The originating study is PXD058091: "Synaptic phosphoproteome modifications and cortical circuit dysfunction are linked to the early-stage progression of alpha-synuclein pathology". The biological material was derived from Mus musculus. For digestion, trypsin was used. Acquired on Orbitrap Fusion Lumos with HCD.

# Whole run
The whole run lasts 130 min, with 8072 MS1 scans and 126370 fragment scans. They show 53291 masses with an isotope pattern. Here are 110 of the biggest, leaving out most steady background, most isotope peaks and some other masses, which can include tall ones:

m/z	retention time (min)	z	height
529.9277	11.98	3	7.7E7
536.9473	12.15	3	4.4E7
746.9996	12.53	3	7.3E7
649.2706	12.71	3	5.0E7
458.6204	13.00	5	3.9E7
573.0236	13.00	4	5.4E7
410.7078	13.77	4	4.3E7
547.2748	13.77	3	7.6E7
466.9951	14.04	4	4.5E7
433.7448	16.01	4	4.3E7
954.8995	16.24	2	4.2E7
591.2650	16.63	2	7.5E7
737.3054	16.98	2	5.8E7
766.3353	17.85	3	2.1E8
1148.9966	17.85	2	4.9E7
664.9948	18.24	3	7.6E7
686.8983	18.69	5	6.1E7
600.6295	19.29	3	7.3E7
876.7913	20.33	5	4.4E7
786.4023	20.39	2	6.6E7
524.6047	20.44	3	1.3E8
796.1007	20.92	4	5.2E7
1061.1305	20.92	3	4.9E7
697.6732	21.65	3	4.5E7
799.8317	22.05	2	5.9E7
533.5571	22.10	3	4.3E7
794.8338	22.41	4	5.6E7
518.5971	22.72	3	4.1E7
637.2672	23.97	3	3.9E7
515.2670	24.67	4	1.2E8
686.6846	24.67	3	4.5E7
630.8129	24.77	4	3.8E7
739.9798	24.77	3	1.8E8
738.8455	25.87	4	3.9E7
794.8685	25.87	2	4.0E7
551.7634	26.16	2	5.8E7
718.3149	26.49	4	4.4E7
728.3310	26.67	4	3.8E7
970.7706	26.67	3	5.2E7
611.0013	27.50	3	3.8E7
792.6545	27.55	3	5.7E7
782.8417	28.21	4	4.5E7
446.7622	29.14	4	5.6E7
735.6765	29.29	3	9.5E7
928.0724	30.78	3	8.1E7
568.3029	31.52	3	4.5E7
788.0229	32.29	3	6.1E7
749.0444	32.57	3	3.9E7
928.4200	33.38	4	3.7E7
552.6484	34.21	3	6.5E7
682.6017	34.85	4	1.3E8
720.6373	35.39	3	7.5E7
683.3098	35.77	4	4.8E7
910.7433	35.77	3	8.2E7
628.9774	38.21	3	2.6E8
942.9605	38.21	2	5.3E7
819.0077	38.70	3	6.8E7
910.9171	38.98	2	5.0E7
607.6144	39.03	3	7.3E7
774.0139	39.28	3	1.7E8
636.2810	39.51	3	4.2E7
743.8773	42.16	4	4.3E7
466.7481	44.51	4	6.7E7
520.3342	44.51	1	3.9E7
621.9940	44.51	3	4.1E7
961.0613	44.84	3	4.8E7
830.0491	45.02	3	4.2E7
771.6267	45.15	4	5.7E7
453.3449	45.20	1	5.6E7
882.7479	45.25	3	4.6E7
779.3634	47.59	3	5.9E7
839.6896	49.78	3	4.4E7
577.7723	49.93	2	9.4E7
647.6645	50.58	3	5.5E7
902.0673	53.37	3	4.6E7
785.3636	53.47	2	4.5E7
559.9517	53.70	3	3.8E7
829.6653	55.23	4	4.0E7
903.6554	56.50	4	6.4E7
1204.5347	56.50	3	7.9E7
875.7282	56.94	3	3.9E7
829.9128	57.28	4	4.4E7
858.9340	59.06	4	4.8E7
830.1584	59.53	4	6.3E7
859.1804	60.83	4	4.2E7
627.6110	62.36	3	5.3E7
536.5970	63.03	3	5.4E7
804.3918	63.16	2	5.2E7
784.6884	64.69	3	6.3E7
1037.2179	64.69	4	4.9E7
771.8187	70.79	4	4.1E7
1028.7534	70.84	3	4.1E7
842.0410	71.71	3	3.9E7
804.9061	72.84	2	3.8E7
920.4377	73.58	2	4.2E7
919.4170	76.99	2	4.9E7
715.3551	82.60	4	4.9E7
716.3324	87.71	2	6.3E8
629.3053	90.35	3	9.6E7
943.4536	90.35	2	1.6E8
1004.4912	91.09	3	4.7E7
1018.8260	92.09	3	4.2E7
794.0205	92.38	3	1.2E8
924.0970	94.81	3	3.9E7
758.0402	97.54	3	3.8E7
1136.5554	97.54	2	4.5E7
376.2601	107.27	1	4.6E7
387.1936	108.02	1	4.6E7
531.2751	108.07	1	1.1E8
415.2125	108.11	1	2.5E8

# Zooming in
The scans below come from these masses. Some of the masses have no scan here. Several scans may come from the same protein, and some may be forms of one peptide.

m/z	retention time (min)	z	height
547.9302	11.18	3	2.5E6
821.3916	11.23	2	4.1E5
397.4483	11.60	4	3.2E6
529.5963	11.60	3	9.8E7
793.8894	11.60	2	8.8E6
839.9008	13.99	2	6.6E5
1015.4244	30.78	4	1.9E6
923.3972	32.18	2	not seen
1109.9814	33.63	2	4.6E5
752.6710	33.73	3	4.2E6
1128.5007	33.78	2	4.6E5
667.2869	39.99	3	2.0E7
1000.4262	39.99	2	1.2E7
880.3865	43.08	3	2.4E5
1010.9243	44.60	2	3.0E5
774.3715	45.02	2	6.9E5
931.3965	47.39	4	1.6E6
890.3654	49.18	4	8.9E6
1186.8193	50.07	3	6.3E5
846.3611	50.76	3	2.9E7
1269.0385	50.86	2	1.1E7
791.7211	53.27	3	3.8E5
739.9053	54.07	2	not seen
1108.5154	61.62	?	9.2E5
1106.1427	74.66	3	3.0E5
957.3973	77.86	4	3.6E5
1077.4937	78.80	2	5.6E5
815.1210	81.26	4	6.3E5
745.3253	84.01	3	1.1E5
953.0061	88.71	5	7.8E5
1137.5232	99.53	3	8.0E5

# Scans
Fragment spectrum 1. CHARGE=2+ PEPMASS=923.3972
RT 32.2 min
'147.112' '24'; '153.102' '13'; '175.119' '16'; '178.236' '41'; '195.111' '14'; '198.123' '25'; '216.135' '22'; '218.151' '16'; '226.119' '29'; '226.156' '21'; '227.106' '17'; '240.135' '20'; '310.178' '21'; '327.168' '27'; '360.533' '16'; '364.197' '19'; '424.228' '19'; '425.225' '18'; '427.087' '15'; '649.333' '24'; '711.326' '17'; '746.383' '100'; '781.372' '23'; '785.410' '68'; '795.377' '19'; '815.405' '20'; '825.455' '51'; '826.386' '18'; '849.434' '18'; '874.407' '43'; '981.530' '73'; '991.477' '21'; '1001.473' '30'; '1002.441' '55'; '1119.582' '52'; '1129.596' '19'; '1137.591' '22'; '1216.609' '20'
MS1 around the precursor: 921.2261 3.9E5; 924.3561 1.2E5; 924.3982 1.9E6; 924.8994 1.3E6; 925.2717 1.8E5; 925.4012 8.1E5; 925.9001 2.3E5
Fragment annotation: 147.112 [y1], 310.178 [y2], 649.333 [y5], 746.383 [y6], 815.405 [y7-H3PO4], 874.407 [prec-H3PO4^2], 1001.473 [y8-H3PO4], 1002.441 [b10-H3PO4], 1129.596 [y9-H3PO4], 1216.609 [y10-H3PO4]
Possible sequences:
* GSSDNASKWS(+79.97)PPQNYK	firm
From: Abscission/NoCut checkpoint regulator (Zfyve19, Q9DAZ9)

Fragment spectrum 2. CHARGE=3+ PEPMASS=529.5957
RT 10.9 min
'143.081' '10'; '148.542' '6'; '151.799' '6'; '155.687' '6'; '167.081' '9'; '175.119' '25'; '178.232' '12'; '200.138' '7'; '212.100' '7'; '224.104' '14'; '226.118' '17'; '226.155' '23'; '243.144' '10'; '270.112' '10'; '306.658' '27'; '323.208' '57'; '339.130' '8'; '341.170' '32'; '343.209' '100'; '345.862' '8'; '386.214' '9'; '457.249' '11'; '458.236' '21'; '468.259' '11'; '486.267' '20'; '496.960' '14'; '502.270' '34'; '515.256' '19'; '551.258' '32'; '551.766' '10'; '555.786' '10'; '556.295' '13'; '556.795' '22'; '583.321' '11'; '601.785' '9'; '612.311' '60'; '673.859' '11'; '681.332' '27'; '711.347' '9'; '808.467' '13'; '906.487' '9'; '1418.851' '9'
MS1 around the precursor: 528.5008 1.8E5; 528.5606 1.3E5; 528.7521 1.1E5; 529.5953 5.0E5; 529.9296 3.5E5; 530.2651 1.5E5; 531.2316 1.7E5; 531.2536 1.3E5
Fragment annotation: 143.081 [b2], 175.119 [y1], 226.155 [PK internal], 243.144 [NK internal], 306.658 [y6^2], 323.208 [PPK internal], 341.170 [y7-H3PO4^2], 343.209 [y3], 458.236 [y4], 468.259 [b5-H2O], 486.267 [b5], 502.270 [y10-H3PO4^2], 515.256 [y5], 551.258 [y10^2], 583.321 [b6], 601.785 [y11^2], 612.311 [y6], 673.859 [y13-H3PO4^2], 681.332 [y7-H3PO4], 808.467 [b8], 906.487 [y9-H3PO4]
Possible sequences:
* AANKTPPKS(+79.97)PGDPAR	firm
From: Tubulin polymerization-promoting protein (Tppp, Q7TQD2)

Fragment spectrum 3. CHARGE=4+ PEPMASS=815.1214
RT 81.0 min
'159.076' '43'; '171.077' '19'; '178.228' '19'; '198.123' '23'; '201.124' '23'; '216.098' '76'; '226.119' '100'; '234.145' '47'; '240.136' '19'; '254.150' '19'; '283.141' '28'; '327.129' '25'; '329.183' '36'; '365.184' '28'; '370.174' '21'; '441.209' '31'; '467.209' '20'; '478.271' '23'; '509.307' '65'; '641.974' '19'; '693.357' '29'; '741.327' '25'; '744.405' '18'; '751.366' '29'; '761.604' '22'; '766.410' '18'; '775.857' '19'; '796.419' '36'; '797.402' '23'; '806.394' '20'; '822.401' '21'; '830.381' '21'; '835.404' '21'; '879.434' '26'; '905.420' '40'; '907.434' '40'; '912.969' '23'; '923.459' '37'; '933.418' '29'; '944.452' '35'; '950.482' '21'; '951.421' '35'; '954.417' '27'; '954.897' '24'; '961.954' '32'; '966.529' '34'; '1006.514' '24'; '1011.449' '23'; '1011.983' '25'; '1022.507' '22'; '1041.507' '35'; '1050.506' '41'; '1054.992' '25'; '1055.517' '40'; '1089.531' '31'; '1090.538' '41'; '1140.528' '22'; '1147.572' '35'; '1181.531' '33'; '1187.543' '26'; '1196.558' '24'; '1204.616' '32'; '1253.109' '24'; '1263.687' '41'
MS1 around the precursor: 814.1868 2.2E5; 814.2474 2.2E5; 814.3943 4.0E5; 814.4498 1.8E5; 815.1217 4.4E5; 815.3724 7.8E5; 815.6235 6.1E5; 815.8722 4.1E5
Fragment annotation: 159.076 [b2], 216.098 [b3], 226.119 [AGP internal], 234.145 [y2], 283.141 [GPQ internal], 329.183 [AEK internal], 365.184 [y3], 441.209 [b5], 478.271 [y4], 693.357 [y6], 751.366 [b8-H3PO4], 822.401 [y7], 923.459 [y8], 954.897 [y16-NH3^2], 1011.449 [y17-NH3^2], 1089.531 [y10-H3PO4], 1090.538 [y10-H3PO4 isotope], 1196.558 [y21-NH3^2]
Possible sequences:
* SAGPQS(+79.97)QLLASVIAEKSRS(+79.97)PS(+79.97)TESQLMSK	speculative
* SAGPQSQLLASVIAEKS(+79.97)RS(+79.97)PS(+79.97)TESQLMSK	speculative
* SAGPQSQLLAS(+79.97)VIAEKSRS(+79.97)PS(+79.97)TESQLMSK	speculative
* SAGPQS(+79.97)QLLAS(+79.97)VIAEKSRS(+79.97)PSTESQLMSK	speculative
These differ only in where the modification sits.
From: Beta-adducin (Add2, Q9QYB8), if the peptide is right

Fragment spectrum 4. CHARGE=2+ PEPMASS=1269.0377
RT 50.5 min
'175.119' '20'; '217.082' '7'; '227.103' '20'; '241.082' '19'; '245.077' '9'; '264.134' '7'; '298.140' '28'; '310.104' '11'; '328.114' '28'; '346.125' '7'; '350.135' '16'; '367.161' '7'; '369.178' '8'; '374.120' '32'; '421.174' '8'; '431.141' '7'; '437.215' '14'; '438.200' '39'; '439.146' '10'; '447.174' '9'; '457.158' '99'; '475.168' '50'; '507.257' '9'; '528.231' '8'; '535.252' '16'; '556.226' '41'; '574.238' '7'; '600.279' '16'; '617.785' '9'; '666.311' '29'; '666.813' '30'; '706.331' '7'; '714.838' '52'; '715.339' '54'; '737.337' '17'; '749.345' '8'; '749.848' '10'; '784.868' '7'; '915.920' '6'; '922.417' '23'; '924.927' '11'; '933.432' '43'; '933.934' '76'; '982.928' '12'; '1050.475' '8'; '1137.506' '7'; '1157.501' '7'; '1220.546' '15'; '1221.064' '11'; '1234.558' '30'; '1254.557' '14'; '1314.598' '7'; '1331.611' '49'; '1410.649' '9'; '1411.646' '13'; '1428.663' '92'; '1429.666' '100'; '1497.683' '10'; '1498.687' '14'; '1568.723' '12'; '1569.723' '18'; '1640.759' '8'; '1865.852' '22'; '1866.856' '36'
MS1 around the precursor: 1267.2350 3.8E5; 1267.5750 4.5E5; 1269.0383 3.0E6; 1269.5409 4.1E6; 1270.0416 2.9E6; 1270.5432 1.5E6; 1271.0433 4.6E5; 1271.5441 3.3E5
Fragment annotation: 175.119 [y1], 217.082 [DT internal], 227.103 [PE internal], 241.082 [b2-H2O], 245.077 [ED internal], 298.140 [PEA internal], 346.125 [a3], 369.178 [PEAA internal], 374.120 [b3], 437.215 [y3], 447.174 [a4], 457.158 [b4-H2O], 475.168 [b4], 507.257 [PPPSQ internal], 556.226 [b5-H2O], 574.238 [b5], 600.279 [y4], 666.311 [y11^2], 666.813 [y11^2 isotope], 714.838 [y12^2], 715.339 [y12^2 isotope], 737.337 [y5], 749.345 [y13-H3PO4^2], 749.848 [y13-H3PO4^2 isotope], 784.868 [y14-H3PO4^2], 922.417 [y7], 933.432 [y17-H3PO4^2], 933.934 [y17-H3PO4^2 isotope], 1050.475 [y8], 1137.506 [y9], 1234.558 [y10], 1314.598 [y11-NH3], 1331.611 [y11], 1410.649 [y12-H2O], 1411.646 [y12-NH3], 1428.663 [y12], 1429.666 [y12 isotope], 1497.683 [y13-H3PO4], 1498.687 [y13-H3PO4 isotope], 1568.723 [y14-H3PO4], 1569.723 [y14-H3PO4 isotope], 1865.852 [y17-H3PO4], 1866.856 [y17-H3PO4 isotope]
Possible sequences:
* (+42.01)-SEDTVPEAAS(+79.97)PPPSQGQHYFDR	firm
From: Beta-adducin (Add2, Q9QYB8)

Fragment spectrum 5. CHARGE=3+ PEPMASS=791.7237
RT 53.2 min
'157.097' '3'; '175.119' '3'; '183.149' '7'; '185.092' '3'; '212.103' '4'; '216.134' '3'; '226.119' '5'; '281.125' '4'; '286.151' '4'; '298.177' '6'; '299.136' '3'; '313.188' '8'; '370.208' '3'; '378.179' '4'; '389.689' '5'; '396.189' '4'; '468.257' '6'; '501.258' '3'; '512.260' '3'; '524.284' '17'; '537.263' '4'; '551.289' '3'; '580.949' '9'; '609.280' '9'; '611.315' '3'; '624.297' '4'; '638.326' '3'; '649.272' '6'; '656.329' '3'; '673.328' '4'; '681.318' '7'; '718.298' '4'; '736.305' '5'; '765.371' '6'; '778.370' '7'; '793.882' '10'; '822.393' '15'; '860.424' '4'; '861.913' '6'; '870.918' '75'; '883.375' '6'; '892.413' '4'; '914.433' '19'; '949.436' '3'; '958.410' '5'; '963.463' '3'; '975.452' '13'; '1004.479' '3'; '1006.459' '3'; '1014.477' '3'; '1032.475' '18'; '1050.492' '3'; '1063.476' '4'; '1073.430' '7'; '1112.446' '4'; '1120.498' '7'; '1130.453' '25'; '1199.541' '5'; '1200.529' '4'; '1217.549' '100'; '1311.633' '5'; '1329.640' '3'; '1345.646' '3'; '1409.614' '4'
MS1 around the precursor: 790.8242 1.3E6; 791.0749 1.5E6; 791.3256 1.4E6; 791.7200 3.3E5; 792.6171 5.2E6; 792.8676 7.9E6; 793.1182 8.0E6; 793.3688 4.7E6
Fragment annotation: 175.119 [y1], 313.188 [b3], 656.329 [b12-H3PO4^2], 914.433 [b15^2], 949.436 [b8], 1006.459 [b9], 1050.492 [b18^2], 1311.633 [b12-H3PO4], 1409.614 [b12]
Possible sequences:
* ALQLLS(+79.97)DQGC(+57.02)RSVYRGTNVR	tentative
* ALQLLSDQGC(+57.02)RS(+79.97)VYRGTNVR	speculative
These differ only in where the modification sits.
From: T-cell ecto-ADP-ribosyltransferase 1 (Art2a, P17981), if the peptide is right

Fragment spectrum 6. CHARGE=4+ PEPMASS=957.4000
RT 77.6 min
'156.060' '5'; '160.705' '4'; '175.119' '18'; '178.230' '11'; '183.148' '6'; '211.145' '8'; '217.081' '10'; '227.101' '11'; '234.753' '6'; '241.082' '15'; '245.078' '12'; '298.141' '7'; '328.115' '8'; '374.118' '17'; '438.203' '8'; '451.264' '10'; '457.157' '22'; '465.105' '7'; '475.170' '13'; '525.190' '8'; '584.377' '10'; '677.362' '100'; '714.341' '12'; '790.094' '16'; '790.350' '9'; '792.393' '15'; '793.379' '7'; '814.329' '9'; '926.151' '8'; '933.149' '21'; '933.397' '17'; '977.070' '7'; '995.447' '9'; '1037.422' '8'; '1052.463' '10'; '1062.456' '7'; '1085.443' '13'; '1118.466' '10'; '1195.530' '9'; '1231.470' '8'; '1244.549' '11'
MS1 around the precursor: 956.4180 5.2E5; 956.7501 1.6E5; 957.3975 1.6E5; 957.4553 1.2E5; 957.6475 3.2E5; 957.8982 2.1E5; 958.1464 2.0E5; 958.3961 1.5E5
Fragment annotation: 175.119 [y1], 217.081 [b2], 298.141 [PEA internal], 328.115 [DDP internal], 451.264 [y3], 457.157 [EDDP internal], 677.362 [y5], 792.393 [y6]
Possible sequences:
* SEDT(+79.97)VPEAAS(+79.97)PPPSQGQHYFDRFSEDDPEYLR	speculative
* SEDTVPEAASPPPSQGQHY(+79.97)FDRFS(+79.97)EDDPEYLR	speculative
* SEDTVPEAAS(+79.97)PPPSQGQHYFDRFS(+79.97)EDDPEYLR	speculative
* SEDTVPEAAS(+79.97)PPPS(+79.97)QGQHYFDRFSEDDPEYLR	speculative
These differ only in where the modification sits.
From: Beta-adducin (Add2, Q9QYB8), if the peptide is right

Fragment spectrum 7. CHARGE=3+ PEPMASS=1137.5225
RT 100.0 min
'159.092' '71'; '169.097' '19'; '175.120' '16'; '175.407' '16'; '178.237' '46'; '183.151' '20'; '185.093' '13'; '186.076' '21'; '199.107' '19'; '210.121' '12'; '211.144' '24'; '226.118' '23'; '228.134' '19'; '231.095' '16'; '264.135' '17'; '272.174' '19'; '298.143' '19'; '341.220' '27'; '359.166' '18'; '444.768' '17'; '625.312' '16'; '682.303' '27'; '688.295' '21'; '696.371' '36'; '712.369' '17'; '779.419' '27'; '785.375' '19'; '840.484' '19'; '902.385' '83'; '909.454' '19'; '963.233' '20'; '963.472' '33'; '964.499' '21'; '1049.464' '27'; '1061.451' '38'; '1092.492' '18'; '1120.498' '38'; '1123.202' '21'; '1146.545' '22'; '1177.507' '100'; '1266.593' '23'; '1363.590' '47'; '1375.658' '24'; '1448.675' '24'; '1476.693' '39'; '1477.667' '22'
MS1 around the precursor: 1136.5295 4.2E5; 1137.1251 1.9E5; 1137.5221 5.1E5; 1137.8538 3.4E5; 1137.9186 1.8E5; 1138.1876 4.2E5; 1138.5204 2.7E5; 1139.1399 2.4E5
Fragment annotation: 159.092 [Imm-W], 185.093 [PS internal], 199.107 [PT internal], 226.118 [QP internal], 228.134 [LN internal], 359.166 [b3], 682.303 [b12^2], 688.295 [b6], 696.371 [y7], 779.419 [y8-H3PO4], 785.375 [y15-NH3^2], 902.385 [b8], 963.472 [y10-H3PO4], 1049.464 [b9], 1061.451 [y10], 1120.498 [b10], 1177.507 [b11], 1363.590 [b12], 1476.693 [b13]
Possible sequences:
* RSDAEEVDFAGWLC(+57.02)STIGLNQPST(+79.97)PTHAASI	tentative
* RSDAEEVDFAGWLC(+57.02)STIGLNQPS(+79.97)TPTHAASI	speculative
* RSDAEEVDFAGWLC(+57.02)S(+79.97)TIGLNQPSTPTHAASI	speculative
These differ only in where the modification sits.
From: Dual specificity mitogen-activated protein kinase kinase 1 (Map2k1, P31938)

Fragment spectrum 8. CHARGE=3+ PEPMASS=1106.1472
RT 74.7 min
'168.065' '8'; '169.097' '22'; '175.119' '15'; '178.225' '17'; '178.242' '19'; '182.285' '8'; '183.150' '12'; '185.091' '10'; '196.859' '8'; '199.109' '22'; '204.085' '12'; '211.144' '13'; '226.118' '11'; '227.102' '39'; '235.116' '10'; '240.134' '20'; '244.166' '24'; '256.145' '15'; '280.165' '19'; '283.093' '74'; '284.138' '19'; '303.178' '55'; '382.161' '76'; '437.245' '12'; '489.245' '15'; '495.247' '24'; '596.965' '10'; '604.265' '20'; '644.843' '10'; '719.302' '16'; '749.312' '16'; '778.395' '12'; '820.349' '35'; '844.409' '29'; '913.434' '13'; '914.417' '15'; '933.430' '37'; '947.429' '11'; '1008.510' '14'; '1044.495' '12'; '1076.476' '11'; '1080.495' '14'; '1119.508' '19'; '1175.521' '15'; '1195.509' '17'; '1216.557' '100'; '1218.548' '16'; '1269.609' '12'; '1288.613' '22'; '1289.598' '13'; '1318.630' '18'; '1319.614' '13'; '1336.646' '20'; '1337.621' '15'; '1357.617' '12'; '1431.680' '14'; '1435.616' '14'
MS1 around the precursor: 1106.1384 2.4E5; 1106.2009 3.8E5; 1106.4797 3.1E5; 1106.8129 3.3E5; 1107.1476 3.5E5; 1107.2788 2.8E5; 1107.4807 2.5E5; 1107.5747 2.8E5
Fragment annotation: 175.119 [y1], 303.178 [y2], 489.245 [y4], 604.265 [y5], 719.302 [y6], 820.349 [y7], 933.430 [y8], 1119.508 [y9], 1216.557 [y10], 1288.613 [b12-H3PO4]
Possible sequences:
* ET(+79.97)PEPLVEEGPQSPEGESQPWLTDDADQR	fair
* ETPEPLVEEGPQS(+79.97)PEGESQPWLTDDADQR	speculative
These differ only in where the modification sits.
From: Capping protein-inhibiting regulator of actin dynamics (Cracd, Q5PR69)

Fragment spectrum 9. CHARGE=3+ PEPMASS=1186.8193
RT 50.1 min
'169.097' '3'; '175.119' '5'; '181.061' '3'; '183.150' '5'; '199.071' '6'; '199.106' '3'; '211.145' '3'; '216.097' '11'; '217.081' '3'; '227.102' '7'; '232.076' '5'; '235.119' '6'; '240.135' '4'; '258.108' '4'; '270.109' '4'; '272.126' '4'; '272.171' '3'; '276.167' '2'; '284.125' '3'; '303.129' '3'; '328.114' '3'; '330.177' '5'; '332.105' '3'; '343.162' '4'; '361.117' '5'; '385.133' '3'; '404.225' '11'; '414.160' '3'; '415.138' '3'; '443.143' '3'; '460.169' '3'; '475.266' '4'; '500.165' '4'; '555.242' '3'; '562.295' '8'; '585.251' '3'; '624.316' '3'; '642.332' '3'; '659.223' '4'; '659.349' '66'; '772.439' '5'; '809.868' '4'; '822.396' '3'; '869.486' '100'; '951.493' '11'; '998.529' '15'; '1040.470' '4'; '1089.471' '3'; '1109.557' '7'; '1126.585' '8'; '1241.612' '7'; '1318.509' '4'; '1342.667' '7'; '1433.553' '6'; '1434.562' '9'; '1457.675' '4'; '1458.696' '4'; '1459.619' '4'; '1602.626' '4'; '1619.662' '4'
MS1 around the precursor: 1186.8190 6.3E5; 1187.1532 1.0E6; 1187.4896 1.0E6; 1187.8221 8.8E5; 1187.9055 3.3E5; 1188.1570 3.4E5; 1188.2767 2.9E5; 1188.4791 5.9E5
Fragment annotation: 175.119 [y1], 183.150 [PL-CO internal], 199.071 [b2-NH3], 199.106 [EP-CO internal], 211.145 [PL internal], 216.097 [b2], 217.081 [SE internal], 227.102 [EP internal], 258.108 [QE internal], 276.167 [y2], 303.129 [b3], 330.177 [y7^2], 404.225 [y4], 414.160 [b4-H2O], 460.169 [DTDQ internal], 475.266 [y5], 562.295 [y6], 659.349 [y7], 772.439 [y8], 869.486 [y9], 998.529 [y10], 1109.557 [y11-NH3], 1126.585 [y11], 1241.612 [y12], 1318.509 [b11], 1342.667 [y13], 1433.553 [b12], 1434.562 [b12 isotope], 1457.675 [y14], 1602.626 [b14-NH3], 1619.662 [b14]
Possible sequences:
* SQSELDDQHDYDSVAS(+79.97)DEDTDQEPLPSAGATR	good
* SQSELDDQHDYDS(+79.97)VASDEDTDQEPLPSAGATR	speculative
These differ only in where the modification sits.
From: ARF GTPase-activating protein GIT1 (Git1, Q68FF6)

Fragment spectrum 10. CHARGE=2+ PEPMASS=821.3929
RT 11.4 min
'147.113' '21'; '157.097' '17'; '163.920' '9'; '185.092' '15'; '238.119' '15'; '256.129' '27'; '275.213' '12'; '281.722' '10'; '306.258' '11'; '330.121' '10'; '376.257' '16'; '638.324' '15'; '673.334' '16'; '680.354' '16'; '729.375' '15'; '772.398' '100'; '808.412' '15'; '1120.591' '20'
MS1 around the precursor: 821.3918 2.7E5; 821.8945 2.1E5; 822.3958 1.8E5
Fragment annotation: 147.113 [y1], 157.097 [a2], 185.092 [b2], 238.119 [b3-H2O], 256.129 [b3], 275.213 [y2], 376.257 [y3], 680.354 [y13-H3PO4^2], 772.398 [prec-H3PO4^2], 808.412 [y7], 1120.591 [y10]
Possible sequences:
* SPAVS(+79.97)PSKTSEDTKK	firm
From: Beta-adducin (Add2, Q9QYB8)

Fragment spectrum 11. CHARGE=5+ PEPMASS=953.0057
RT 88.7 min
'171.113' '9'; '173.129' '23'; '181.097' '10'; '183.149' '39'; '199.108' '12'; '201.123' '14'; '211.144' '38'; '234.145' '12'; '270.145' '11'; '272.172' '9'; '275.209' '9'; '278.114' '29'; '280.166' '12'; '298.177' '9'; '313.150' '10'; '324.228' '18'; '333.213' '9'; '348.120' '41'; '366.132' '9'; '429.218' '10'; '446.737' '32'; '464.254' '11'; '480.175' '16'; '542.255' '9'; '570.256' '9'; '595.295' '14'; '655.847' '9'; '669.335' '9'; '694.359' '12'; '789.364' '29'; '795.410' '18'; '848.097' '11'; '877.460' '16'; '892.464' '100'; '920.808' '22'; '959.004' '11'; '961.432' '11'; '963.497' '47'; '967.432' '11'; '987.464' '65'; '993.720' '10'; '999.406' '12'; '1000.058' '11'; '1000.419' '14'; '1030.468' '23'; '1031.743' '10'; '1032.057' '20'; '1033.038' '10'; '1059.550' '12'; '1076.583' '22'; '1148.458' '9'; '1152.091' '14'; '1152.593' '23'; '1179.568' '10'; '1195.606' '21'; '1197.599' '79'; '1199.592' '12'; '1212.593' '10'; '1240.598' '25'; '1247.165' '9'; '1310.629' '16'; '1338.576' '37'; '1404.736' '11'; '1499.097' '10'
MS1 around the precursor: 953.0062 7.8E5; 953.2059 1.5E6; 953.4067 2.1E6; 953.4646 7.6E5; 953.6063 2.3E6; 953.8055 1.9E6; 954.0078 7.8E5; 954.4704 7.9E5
Fragment annotation: none
Possible sequences: unassigned

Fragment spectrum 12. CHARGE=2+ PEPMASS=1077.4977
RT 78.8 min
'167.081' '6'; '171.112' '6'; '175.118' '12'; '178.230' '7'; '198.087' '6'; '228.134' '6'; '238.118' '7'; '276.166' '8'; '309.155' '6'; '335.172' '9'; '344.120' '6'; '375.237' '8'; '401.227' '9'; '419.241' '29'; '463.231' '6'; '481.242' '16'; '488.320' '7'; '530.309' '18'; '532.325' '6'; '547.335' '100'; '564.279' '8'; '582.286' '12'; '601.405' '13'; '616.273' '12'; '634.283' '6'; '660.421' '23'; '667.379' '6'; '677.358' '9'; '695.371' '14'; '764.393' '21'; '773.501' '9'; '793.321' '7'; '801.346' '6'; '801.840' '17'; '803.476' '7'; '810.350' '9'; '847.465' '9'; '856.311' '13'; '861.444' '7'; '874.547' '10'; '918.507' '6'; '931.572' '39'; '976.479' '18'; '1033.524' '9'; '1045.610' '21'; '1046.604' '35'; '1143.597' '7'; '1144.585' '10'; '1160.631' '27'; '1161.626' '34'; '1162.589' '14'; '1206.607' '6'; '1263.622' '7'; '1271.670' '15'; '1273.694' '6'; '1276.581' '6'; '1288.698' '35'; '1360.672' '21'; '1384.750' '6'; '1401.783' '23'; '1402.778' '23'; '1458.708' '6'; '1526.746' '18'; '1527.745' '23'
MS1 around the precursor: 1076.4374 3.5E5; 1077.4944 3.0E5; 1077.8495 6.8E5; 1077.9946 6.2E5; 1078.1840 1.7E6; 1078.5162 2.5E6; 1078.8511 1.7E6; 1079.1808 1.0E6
Fragment annotation: 175.118 [y1], 198.087 [b2-H2O], 276.166 [y2], 375.237 [y3], 488.320 [y4], 601.405 [y5], 847.465 [y7], 1206.607 [y10], 1263.622 [y11], 1360.672 [y12], 1526.746 [y14-H3PO4], 1527.745 [y14-H3PO4 isotope]
Possible sequences:
* QSLNSPS(+79.97)PGETEMDLLVTR	tentative
* QSLNS(+79.97)PSPGETEMDLLVTR	tentative
These differ only in where the modification sits.
From: RIKEN cDNA D430041D05 gene (D430041D05Rik, A0A2R8VKG2)

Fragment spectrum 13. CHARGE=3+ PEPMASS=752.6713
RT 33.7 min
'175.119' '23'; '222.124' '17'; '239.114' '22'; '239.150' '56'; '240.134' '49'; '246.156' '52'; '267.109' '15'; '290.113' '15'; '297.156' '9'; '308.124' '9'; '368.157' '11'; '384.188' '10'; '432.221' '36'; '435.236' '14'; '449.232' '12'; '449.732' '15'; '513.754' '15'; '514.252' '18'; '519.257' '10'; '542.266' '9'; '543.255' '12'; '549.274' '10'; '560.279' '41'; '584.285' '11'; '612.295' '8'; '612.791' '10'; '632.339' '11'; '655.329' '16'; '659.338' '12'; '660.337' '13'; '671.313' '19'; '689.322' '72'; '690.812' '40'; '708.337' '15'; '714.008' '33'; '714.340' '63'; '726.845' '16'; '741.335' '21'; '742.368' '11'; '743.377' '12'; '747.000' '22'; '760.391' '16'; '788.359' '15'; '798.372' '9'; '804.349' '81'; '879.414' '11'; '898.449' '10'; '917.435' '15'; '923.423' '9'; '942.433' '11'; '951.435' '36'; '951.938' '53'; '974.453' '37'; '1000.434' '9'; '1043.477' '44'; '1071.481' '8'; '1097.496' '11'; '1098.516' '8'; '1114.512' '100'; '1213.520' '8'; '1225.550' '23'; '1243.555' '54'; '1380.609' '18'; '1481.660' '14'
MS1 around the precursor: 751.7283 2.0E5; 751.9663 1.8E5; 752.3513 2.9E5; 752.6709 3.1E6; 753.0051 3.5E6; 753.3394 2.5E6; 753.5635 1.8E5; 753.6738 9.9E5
Fragment annotation: 175.119 [y1], 239.114 [TH internal], 239.150 [b2-H2O], 240.134 [b2-NH3], 246.156 [y2], 267.109 [HE internal], 290.113 [GSY-H2O internal], 297.156 [b3-NH3], 308.124 [GSY internal], 368.157 [THE internal], 384.188 [b4-NH3], 432.221 [y4], 449.232 [b8-H2O^2], 513.754 [b9-H2O^2], 514.252 [b9-NH3^2], 542.266 [y5-H2O], 543.255 [y5-NH3], 549.274 [b10-H2O^2], 560.279 [y5], 660.337 [b6-NH3], 671.313 [y6-H2O], 689.322 [y6], 690.812 [y13-H3PO4^2], 741.335 [y14-H3PO4^2], 747.000 [prec-NH3^3], 760.391 [b7-H2O], 804.349 [y7], 879.414 [y16-H3PO4^2], 898.449 [b8-NH3], 917.435 [y8], 951.435 [y18-H3PO4^2], 951.938 [y18-H3PO4^2 isotope], 974.453 [y9], 1000.434 [y18^2], 1043.477 [y10-H3PO4], 1098.516 [b10-NH3], 1114.512 [y11-H3PO4], 1243.555 [y12-H3PO4], 1380.609 [y13-H3PO4], 1481.660 [y14-H3PO4]
Possible sequences:
* QKGSYLTHEAS(+79.97)GLDEQGEAR	firm
From: Cell adhesion molecule 4 (Cadm4, Q8R464)

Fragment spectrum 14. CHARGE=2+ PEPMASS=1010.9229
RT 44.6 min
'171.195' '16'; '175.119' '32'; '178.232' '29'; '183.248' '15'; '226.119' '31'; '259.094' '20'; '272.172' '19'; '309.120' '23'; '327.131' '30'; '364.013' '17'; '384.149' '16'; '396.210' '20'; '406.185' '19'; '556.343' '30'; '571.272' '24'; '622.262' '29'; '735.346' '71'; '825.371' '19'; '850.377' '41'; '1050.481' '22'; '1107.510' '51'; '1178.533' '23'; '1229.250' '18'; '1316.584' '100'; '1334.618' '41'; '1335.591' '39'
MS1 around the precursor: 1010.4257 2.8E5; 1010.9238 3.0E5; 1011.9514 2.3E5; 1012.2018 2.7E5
Fragment annotation: 175.119 [y1], 327.131 [b3-H2O], 384.149 [b4-H2O], 406.185 [y3], 622.262 [y5], 735.346 [y6], 850.377 [y7], 1050.481 [y9], 1107.510 [y10], 1178.533 [y11], 1334.618 [y13-H3PO4]
Possible sequences:
* ESQGSVS(+79.97)SAGSLDLSEAC(+57.02)R via the M+1 peak	tentative
* ESQGSVSS(+79.97)AGSLDLSEAC(+57.02)R via the M+1 peak	tentative
These differ only in where the modification sits.
From: Regulator of G-protein signaling 12 (Rgs12, Q8CGE9)

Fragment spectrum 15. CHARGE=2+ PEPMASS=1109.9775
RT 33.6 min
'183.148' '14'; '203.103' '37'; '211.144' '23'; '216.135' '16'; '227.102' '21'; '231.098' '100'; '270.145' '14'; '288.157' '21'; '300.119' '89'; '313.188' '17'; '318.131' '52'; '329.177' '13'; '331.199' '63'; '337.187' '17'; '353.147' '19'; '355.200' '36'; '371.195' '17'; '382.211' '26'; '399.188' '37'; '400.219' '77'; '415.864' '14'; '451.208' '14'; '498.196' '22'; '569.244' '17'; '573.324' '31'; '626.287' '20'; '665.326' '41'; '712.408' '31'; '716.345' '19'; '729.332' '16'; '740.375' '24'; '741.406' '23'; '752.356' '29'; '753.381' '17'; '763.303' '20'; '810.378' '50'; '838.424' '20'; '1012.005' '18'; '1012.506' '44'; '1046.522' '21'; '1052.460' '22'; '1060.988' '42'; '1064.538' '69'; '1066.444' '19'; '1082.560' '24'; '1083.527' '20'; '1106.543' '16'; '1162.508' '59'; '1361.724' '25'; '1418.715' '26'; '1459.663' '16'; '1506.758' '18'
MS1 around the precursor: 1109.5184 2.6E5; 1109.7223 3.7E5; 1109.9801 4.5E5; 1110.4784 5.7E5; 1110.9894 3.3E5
Fragment annotation: 183.148 [PL-CO internal], 203.103 [a2], 211.144 [PL internal], 216.135 [y2-H2O], 227.102 [PE internal], 231.098 [b2], 270.145 [SVT-H2O internal], 288.157 [SVT internal], 300.119 [b3-H2O], 313.188 [y3-H2O], 318.131 [b3], 331.199 [y3], 355.200 [SGPL internal], 399.188 [b4-H2O], 400.219 [y4-H3PO4], 498.196 [y4], 626.287 [y5], 712.408 [y7-H3PO4], 810.378 [y7], 1060.988 [prec-H3PO4^2], 1162.508 [y11-H3PO4]
Possible sequences:
* TESVTSGPLSPEGS(+79.97)PSKS(+79.97)PSK	fair
* TESVTSGPLS(+79.97)PEGSPSKS(+79.97)PSK	speculative
These differ only in where the modification sits.
From: Beta-adducin (Add2, Q9QYB8)

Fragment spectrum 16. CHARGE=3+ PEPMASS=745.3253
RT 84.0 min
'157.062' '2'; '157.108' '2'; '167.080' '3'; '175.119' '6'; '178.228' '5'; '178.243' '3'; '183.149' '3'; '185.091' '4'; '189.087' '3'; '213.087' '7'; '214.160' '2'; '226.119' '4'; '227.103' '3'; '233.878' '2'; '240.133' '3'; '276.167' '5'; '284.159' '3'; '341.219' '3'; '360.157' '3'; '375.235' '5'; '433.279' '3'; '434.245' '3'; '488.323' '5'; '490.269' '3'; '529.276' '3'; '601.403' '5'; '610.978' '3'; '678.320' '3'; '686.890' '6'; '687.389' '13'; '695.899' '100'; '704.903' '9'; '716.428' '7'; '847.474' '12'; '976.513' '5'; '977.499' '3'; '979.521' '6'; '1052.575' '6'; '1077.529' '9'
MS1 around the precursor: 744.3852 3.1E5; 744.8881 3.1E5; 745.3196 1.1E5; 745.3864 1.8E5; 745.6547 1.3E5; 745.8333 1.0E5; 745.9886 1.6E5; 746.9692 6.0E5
Fragment annotation: 157.108 [y1-H2O], 175.119 [y1], 276.167 [y2], 375.235 [y3], 488.323 [y4], 601.403 [y5], 716.428 [y6], 847.474 [y7], 976.513 [y8]
Possible sequences:
* QSLNS(+79.97)PS(+79.97)PGETEMDLLVTR	tentative
* QS(+79.97)LNSPS(+79.97)PGETEMDLLVTR	speculative
* QS(+79.97)LNS(+79.97)PSPGETEMDLLVTR	speculative
* QSLNS(+79.97)PSPGET(+79.97)EMDLLVTR	speculative
These differ only in where the modification sits.
From: RIKEN cDNA D430041D05 gene (D430041D05Rik, A0A2R8VKG2)

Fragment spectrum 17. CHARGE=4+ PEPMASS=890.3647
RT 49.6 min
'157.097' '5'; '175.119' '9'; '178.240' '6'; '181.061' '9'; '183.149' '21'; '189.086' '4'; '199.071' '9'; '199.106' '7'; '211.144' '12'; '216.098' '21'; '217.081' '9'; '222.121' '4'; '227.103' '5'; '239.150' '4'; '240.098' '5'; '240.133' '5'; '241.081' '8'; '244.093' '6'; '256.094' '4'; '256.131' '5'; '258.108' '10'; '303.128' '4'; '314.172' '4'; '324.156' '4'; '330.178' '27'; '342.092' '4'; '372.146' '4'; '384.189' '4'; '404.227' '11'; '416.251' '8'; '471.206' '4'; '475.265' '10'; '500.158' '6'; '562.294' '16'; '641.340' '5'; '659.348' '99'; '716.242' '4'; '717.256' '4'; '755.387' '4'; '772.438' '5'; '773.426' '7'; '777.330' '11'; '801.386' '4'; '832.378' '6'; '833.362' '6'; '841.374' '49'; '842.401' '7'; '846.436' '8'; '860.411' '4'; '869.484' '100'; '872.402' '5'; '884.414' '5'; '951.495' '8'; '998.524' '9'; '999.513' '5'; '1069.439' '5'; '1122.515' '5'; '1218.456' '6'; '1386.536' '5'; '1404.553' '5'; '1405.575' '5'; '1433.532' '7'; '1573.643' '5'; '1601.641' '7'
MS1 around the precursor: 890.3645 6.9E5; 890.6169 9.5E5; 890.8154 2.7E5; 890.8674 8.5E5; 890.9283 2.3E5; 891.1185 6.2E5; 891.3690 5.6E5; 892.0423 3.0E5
Fragment annotation: 175.119 [y1], 183.149 [PL-CO internal], 189.086 [SE-CO internal], 199.071 [b2-NH3], 199.106 [EP-CO internal], 211.144 [PL internal], 216.098 [b2], 217.081 [SE internal], 227.103 [EP internal], 240.098 [QE-H2O internal], 244.093 [DQ internal], 256.131 [PSA internal], 258.108 [QE internal], 303.128 [b3], 330.178 [y7^2], 384.189 [PSAGA internal], 404.227 [y4], 475.265 [y5], 562.294 [y6], 641.340 [y7-H2O], 659.348 [y7], 772.438 [y8], 869.484 [y9], 998.524 [y10], 1433.532 [b12], 1601.641 [b14-H3PO4]
Possible sequences:
* SQSELDDQHDYDS(+79.97)VASDEDTDQEPLPSAGATR	speculative
* SQSELDDQHDYDSVAS(+79.97)DEDTDQEPLPSAGATR	speculative
* SQSELDDQHDYDSVASDEDT(+79.97)DQEPLPSAGATR	speculative
These differ only in where the modification sits.
From: ARF GTPase-activating protein GIT1 (Git1, Q68FF6)

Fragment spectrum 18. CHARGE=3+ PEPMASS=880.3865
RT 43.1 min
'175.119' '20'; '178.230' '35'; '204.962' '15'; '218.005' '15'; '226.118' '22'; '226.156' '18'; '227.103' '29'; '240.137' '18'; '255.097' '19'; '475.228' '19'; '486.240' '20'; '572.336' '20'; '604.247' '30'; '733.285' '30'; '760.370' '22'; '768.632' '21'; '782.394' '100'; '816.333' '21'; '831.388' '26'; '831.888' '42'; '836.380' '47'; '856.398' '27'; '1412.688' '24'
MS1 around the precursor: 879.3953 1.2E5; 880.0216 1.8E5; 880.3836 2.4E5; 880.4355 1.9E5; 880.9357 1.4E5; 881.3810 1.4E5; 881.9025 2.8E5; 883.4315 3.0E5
Fragment annotation: none
Possible sequences: no peptide assigned

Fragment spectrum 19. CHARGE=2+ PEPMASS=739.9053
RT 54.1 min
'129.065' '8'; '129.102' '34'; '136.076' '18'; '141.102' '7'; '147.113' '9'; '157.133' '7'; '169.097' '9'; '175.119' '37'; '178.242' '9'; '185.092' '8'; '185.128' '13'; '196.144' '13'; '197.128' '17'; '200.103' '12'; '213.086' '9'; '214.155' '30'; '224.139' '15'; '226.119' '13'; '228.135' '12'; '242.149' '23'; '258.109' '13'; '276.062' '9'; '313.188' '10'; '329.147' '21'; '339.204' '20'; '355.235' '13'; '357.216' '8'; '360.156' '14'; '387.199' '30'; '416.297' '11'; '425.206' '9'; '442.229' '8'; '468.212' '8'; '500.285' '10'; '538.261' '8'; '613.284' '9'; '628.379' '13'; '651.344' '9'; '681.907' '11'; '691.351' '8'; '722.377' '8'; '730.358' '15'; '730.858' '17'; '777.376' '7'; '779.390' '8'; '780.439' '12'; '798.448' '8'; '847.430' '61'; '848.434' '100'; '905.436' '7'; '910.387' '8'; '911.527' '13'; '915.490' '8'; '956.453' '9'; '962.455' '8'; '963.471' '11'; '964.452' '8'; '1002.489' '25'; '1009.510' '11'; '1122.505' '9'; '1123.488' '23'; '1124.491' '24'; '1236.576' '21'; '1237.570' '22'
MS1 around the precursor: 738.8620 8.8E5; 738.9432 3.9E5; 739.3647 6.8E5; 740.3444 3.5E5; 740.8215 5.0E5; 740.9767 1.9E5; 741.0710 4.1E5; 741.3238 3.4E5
Fragment annotation: 129.102 [y1-H2O], 147.113 [y1], 157.133 [a2], 185.128 [b2], 339.204 [b4-H2O], 357.216 [b4], 416.297 [y3], 628.379 [y5], 777.376 [y6-H2O], 798.448 [y7-H3PO4], 911.527 [y8-H3PO4], 1009.510 [y8]
Possible sequences:
* IAATILTS(+79.97)PDLRK	fair
* IAATILT(+79.97)SPDLRK	speculative
These differ only in where the modification sits.
From: Aspartate aminotransferase, mitochondrial (Got2, P05202)
Looks chimeric with: QLIC(+57.02)DPSYIPDR/2 at m/z 738.86, with 175.119 [y1], 242.149 [b2], 355.235 [b3], 387.199 [y3], 500.285 [y4], 847.430 [y7], 962.455 [y8]

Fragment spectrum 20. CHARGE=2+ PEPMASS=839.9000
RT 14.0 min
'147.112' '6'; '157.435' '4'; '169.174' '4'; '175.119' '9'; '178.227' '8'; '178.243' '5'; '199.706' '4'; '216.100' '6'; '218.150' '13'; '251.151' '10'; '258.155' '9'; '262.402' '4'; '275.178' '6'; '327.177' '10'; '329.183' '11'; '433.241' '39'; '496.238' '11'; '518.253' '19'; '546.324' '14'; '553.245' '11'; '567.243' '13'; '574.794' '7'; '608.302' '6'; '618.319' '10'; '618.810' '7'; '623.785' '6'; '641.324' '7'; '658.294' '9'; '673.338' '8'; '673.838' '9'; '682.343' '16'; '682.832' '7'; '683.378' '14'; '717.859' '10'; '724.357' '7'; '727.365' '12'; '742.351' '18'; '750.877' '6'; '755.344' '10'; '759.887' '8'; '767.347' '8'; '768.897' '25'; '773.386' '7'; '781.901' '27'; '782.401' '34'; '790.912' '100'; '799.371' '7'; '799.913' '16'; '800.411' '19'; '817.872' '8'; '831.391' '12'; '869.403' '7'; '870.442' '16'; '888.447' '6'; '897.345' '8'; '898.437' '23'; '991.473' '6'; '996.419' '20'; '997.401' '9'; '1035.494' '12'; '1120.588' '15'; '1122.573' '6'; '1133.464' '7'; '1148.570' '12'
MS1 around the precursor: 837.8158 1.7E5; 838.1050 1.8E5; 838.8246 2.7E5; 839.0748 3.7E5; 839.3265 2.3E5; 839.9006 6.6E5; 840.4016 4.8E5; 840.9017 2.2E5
Fragment annotation: 147.112 [y1], 216.100 [SQ internal], 218.150 [y2], 251.151 [HL internal], 258.155 [b2], 327.177 [b3-H3PO4], 329.183 [y3-NH3], 433.241 [y4], 518.253 [b9-H3PO4^2], 546.324 [y5], 567.243 [b9^2], 574.794 [b10-H3PO4^2], 618.319 [b11-H3PO4^2], 618.810 [y11-H2O^2], 623.785 [b10^2], 658.294 [b11-H2O^2], 682.343 [b12-H3PO4^2], 683.378 [y6], 717.859 [b13-H3PO4^2], 790.912 [prec-H3PO4^2], 799.371 [b7-H3PO4], 831.391 [prec-NH3^2], 897.345 [b7], 898.437 [b8-H3PO4], 996.419 [b8], 1035.494 [b9-H3PO4], 1133.464 [b9], 1148.570 [b10-H3PO4]
Possible sequences:
* RTS(+79.97)TQENVHLSQAK	fair
* RTST(+79.97)QENVHLSQAK	speculative
These differ only in where the modification sits.
From: Membrane-bound glycerophospholipid O-acyltransferase 2 (Mboat2, Q8R3I2)

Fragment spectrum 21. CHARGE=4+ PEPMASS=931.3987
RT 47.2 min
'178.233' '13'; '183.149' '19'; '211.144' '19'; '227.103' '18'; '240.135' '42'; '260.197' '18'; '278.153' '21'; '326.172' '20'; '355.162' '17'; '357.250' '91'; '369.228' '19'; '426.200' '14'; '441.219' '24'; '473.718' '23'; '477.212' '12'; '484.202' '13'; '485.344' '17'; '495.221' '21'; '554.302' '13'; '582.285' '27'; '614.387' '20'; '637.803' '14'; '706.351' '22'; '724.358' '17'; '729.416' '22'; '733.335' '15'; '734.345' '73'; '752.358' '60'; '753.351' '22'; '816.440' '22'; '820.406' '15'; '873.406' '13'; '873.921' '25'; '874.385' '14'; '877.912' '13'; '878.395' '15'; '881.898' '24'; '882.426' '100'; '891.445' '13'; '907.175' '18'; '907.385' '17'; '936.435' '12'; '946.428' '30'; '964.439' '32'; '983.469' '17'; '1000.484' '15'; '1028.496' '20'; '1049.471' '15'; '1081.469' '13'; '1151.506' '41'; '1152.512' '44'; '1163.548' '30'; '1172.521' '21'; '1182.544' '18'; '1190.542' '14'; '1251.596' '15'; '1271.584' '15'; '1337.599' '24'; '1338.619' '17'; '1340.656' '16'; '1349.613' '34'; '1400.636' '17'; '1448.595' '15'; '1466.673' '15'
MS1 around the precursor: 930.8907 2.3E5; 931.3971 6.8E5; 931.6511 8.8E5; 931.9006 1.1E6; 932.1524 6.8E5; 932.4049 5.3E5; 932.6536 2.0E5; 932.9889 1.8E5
Fragment annotation: 183.149 [PL-CO internal], 211.144 [PL internal], 227.103 [PE internal], 240.135 [b2-H2O], 260.197 [y2], 326.172 [PEV internal], 357.250 [y3], 473.718 [b8-H2O^2], 484.202 [b4-H2O], 485.344 [y4], 495.221 [EDLH internal], 582.285 [y10-H3PO4^2], 614.387 [y5], 724.358 [a6], 729.416 [y6], 734.345 [b6-H2O], 752.358 [b6], 816.440 [y7], 946.428 [b8-H2O], 964.439 [b8], 1172.521 [b10-H2O], 1182.544 [b21-H3PO4^2], 1190.542 [b10], 1271.584 [b11-H2O], 1349.613 [y12-H3PO4], 1400.636 [b12-NH3], 1448.595 [b25-H3PO4^2]
Possible sequences:
* EKEDLHPDPEVQS(+79.97)AKDETFGEYS(+79.97)DSDEKPLK	tentative
* EKEDLHPDPEVQSAKDET(+79.97)FGEYS(+79.97)DSDEKPLK	speculative
* EKEDLHPDPEVQS(+79.97)AKDETFGEYSDS(+79.97)DEKPLK	speculative
These differ only in where the modification sits.
From: Neural cell adhesion molecule L1-like protein (Chl1, P70232)

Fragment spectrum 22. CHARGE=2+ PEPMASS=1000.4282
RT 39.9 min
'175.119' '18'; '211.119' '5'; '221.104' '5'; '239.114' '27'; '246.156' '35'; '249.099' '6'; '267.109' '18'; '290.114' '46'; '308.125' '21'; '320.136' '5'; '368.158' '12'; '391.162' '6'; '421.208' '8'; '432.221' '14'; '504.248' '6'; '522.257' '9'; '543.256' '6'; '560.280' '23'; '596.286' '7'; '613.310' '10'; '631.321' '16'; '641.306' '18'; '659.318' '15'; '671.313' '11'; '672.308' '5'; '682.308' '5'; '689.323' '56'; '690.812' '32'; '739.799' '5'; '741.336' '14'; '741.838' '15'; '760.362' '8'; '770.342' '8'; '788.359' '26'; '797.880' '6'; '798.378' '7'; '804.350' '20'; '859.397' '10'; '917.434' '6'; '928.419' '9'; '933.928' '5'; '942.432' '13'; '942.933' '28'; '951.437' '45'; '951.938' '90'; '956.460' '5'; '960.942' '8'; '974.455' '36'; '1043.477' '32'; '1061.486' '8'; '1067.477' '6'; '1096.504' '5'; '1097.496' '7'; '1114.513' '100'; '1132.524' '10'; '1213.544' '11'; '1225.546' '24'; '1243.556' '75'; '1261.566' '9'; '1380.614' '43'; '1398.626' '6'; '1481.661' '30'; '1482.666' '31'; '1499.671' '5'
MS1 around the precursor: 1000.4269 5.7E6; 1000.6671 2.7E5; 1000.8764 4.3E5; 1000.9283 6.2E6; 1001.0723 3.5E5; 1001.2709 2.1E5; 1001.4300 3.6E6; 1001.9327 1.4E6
Compared with scan 13, the neutral mass is about 256.15 Da lighter. Shared peaks include that scan's y1, y2, y4, y5, y6, y7, y8 and y9.
Fragment annotation: 175.119 [y1], 211.119 [TH-CO internal], 221.104 [TH-H2O internal], 239.114 [TH internal], 246.156 [y2], 249.099 [HE-H2O internal], 267.109 [HE internal], 290.114 [b3-H2O], 308.125 [b3], 368.158 [THE internal], 421.208 [b4], 432.221 [y4], 504.248 [b5-H2O], 522.257 [b5], 543.256 [y5-NH3], 560.280 [y5], 631.321 [a6], 641.306 [b6-H2O], 659.318 [b6], 671.313 [y6-H2O], 689.323 [y6], 690.812 [y13-H3PO4^2], 739.799 [y13^2], 741.336 [y14-H3PO4^2], 741.838 [y14-H3PO4^2 isotope], 760.362 [a7], 770.342 [b7-H2O], 788.359 [b7], 797.880 [y15-H3PO4^2], 798.378 [y15-H3PO4^2 isotope], 804.350 [y7], 859.397 [b8], 917.434 [y8], 928.419 [b9-H3PO4], 951.437 [prec-H3PO4^2], 951.938 [prec-H3PO4^2 isotope], 974.455 [y9], 1043.477 [y10-H3PO4], 1114.513 [y11-H3PO4], 1213.544 [b12-H3PO4], 1243.556 [y12-H3PO4], 1380.614 [y13-H3PO4], 1481.661 [y14-H3PO4], 1482.666 [y14-H3PO4 isotope]
Possible sequences:
* GSYLTHEAS(+79.97)GLDEQGEAR	firm
From: Cell adhesion molecule 4 (Cadm4, Q8R464)

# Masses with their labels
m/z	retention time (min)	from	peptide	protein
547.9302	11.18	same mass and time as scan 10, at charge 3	SPAVS(+79.97)PSKTSEDTKK	Add2
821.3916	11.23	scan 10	SPAVS(+79.97)PSKTSEDTKK	Add2
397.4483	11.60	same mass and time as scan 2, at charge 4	AANKTPPKS(+79.97)PGDPAR	Tppp
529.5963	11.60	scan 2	AANKTPPKS(+79.97)PGDPAR	Tppp
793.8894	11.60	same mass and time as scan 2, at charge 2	AANKTPPKS(+79.97)PGDPAR	Tppp
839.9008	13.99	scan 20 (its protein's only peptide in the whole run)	RTS(+79.97)TQENVHLSQAK (site uncertain)	Mboat2 (rests on one peptide)
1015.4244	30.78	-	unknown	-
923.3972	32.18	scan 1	GSSDNASKWS(+79.97)PPQNYK	Zfyve19
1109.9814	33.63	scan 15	TESVTSGPLSPEGS(+79.97)PSKS(+79.97)PSK (site uncertain)	Add2
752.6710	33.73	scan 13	QKGSYLTHEAS(+79.97)GLDEQGEAR	Cadm4
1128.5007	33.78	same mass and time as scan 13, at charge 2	QKGSYLTHEAS(+79.97)GLDEQGEAR	Cadm4
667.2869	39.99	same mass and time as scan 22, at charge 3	GSYLTHEAS(+79.97)GLDEQGEAR	Cadm4
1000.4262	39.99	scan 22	GSYLTHEAS(+79.97)GLDEQGEAR	Cadm4
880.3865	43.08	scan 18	unknown	-
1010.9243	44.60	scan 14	ESQGSVS(+79.97)SAGSLDLSEAC(+57.02)R via the M+1 peak (site uncertain)	Rgs12
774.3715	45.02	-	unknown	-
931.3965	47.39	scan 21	EKEDLHPDPEVQS(+79.97)AKDETFGEYS(+79.97)DSDEKPLK (site uncertain)	Chl1
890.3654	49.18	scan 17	SQSELDDQHDYDS(+79.97)VASDEDTDQEPLPSAGATR (site uncertain)	Git1
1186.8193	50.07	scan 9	SQSELDDQHDYDSVAS(+79.97)DEDTDQEPLPSAGATR (site uncertain)	Git1
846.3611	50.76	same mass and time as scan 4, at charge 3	(+42.01)-SEDTVPEAAS(+79.97)PPPSQGQHYFDR	Add2
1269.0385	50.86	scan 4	(+42.01)-SEDTVPEAAS(+79.97)PPPSQGQHYFDR	Add2
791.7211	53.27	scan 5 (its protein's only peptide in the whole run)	ALQLLS(+79.97)DQGC(+57.02)RSVYRGTNVR (uncertain)	Art2a, if the peptide is right (rests on one peptide)
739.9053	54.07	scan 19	IAATILTS(+79.97)PDLRK (site uncertain)	Got2
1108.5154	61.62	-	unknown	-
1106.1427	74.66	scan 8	ET(+79.97)PEPLVEEGPQSPEGESQPWLTDDADQR (site uncertain)	Cracd
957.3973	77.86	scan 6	SEDT(+79.97)VPEAAS(+79.97)PPPSQGQHYFDRFSEDDPEYLR (only a guess)	Add2, if the peptide is right
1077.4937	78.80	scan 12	QSLNSPS(+79.97)PGETEMDLLVTR (site uncertain)	RIKEN cDNA D430041D05 gene (A0A2R8VKG2)
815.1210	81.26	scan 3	SAGPQS(+79.97)QLLASVIAEKSRS(+79.97)PS(+79.97)TESQLMSK (only a guess)	Add2, if the peptide is right
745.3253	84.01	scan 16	QSLNS(+79.97)PS(+79.97)PGETEMDLLVTR (site uncertain)	RIKEN cDNA D430041D05 gene (A0A2R8VKG2)
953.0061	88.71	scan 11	unknown	-
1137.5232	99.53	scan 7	RSDAEEVDFAGWLC(+57.02)STIGLNQPST(+79.97)PTHAASI (site uncertain)	Map2k1

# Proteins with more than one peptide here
- Scans 4, 10 and 15: 3 peptides of Beta-adducin (Add2, Q9QYB8). These scans cover residues 2-23, 614-628 and 683-703 of its 725 residues. Scans 3 and 6 may belong here too.
- Scans 13 and 22: 2 peptides of Cell adhesion molecule 4 (Cadm4, Q8R464). These scans cover residues 351-370 of its 388 residues.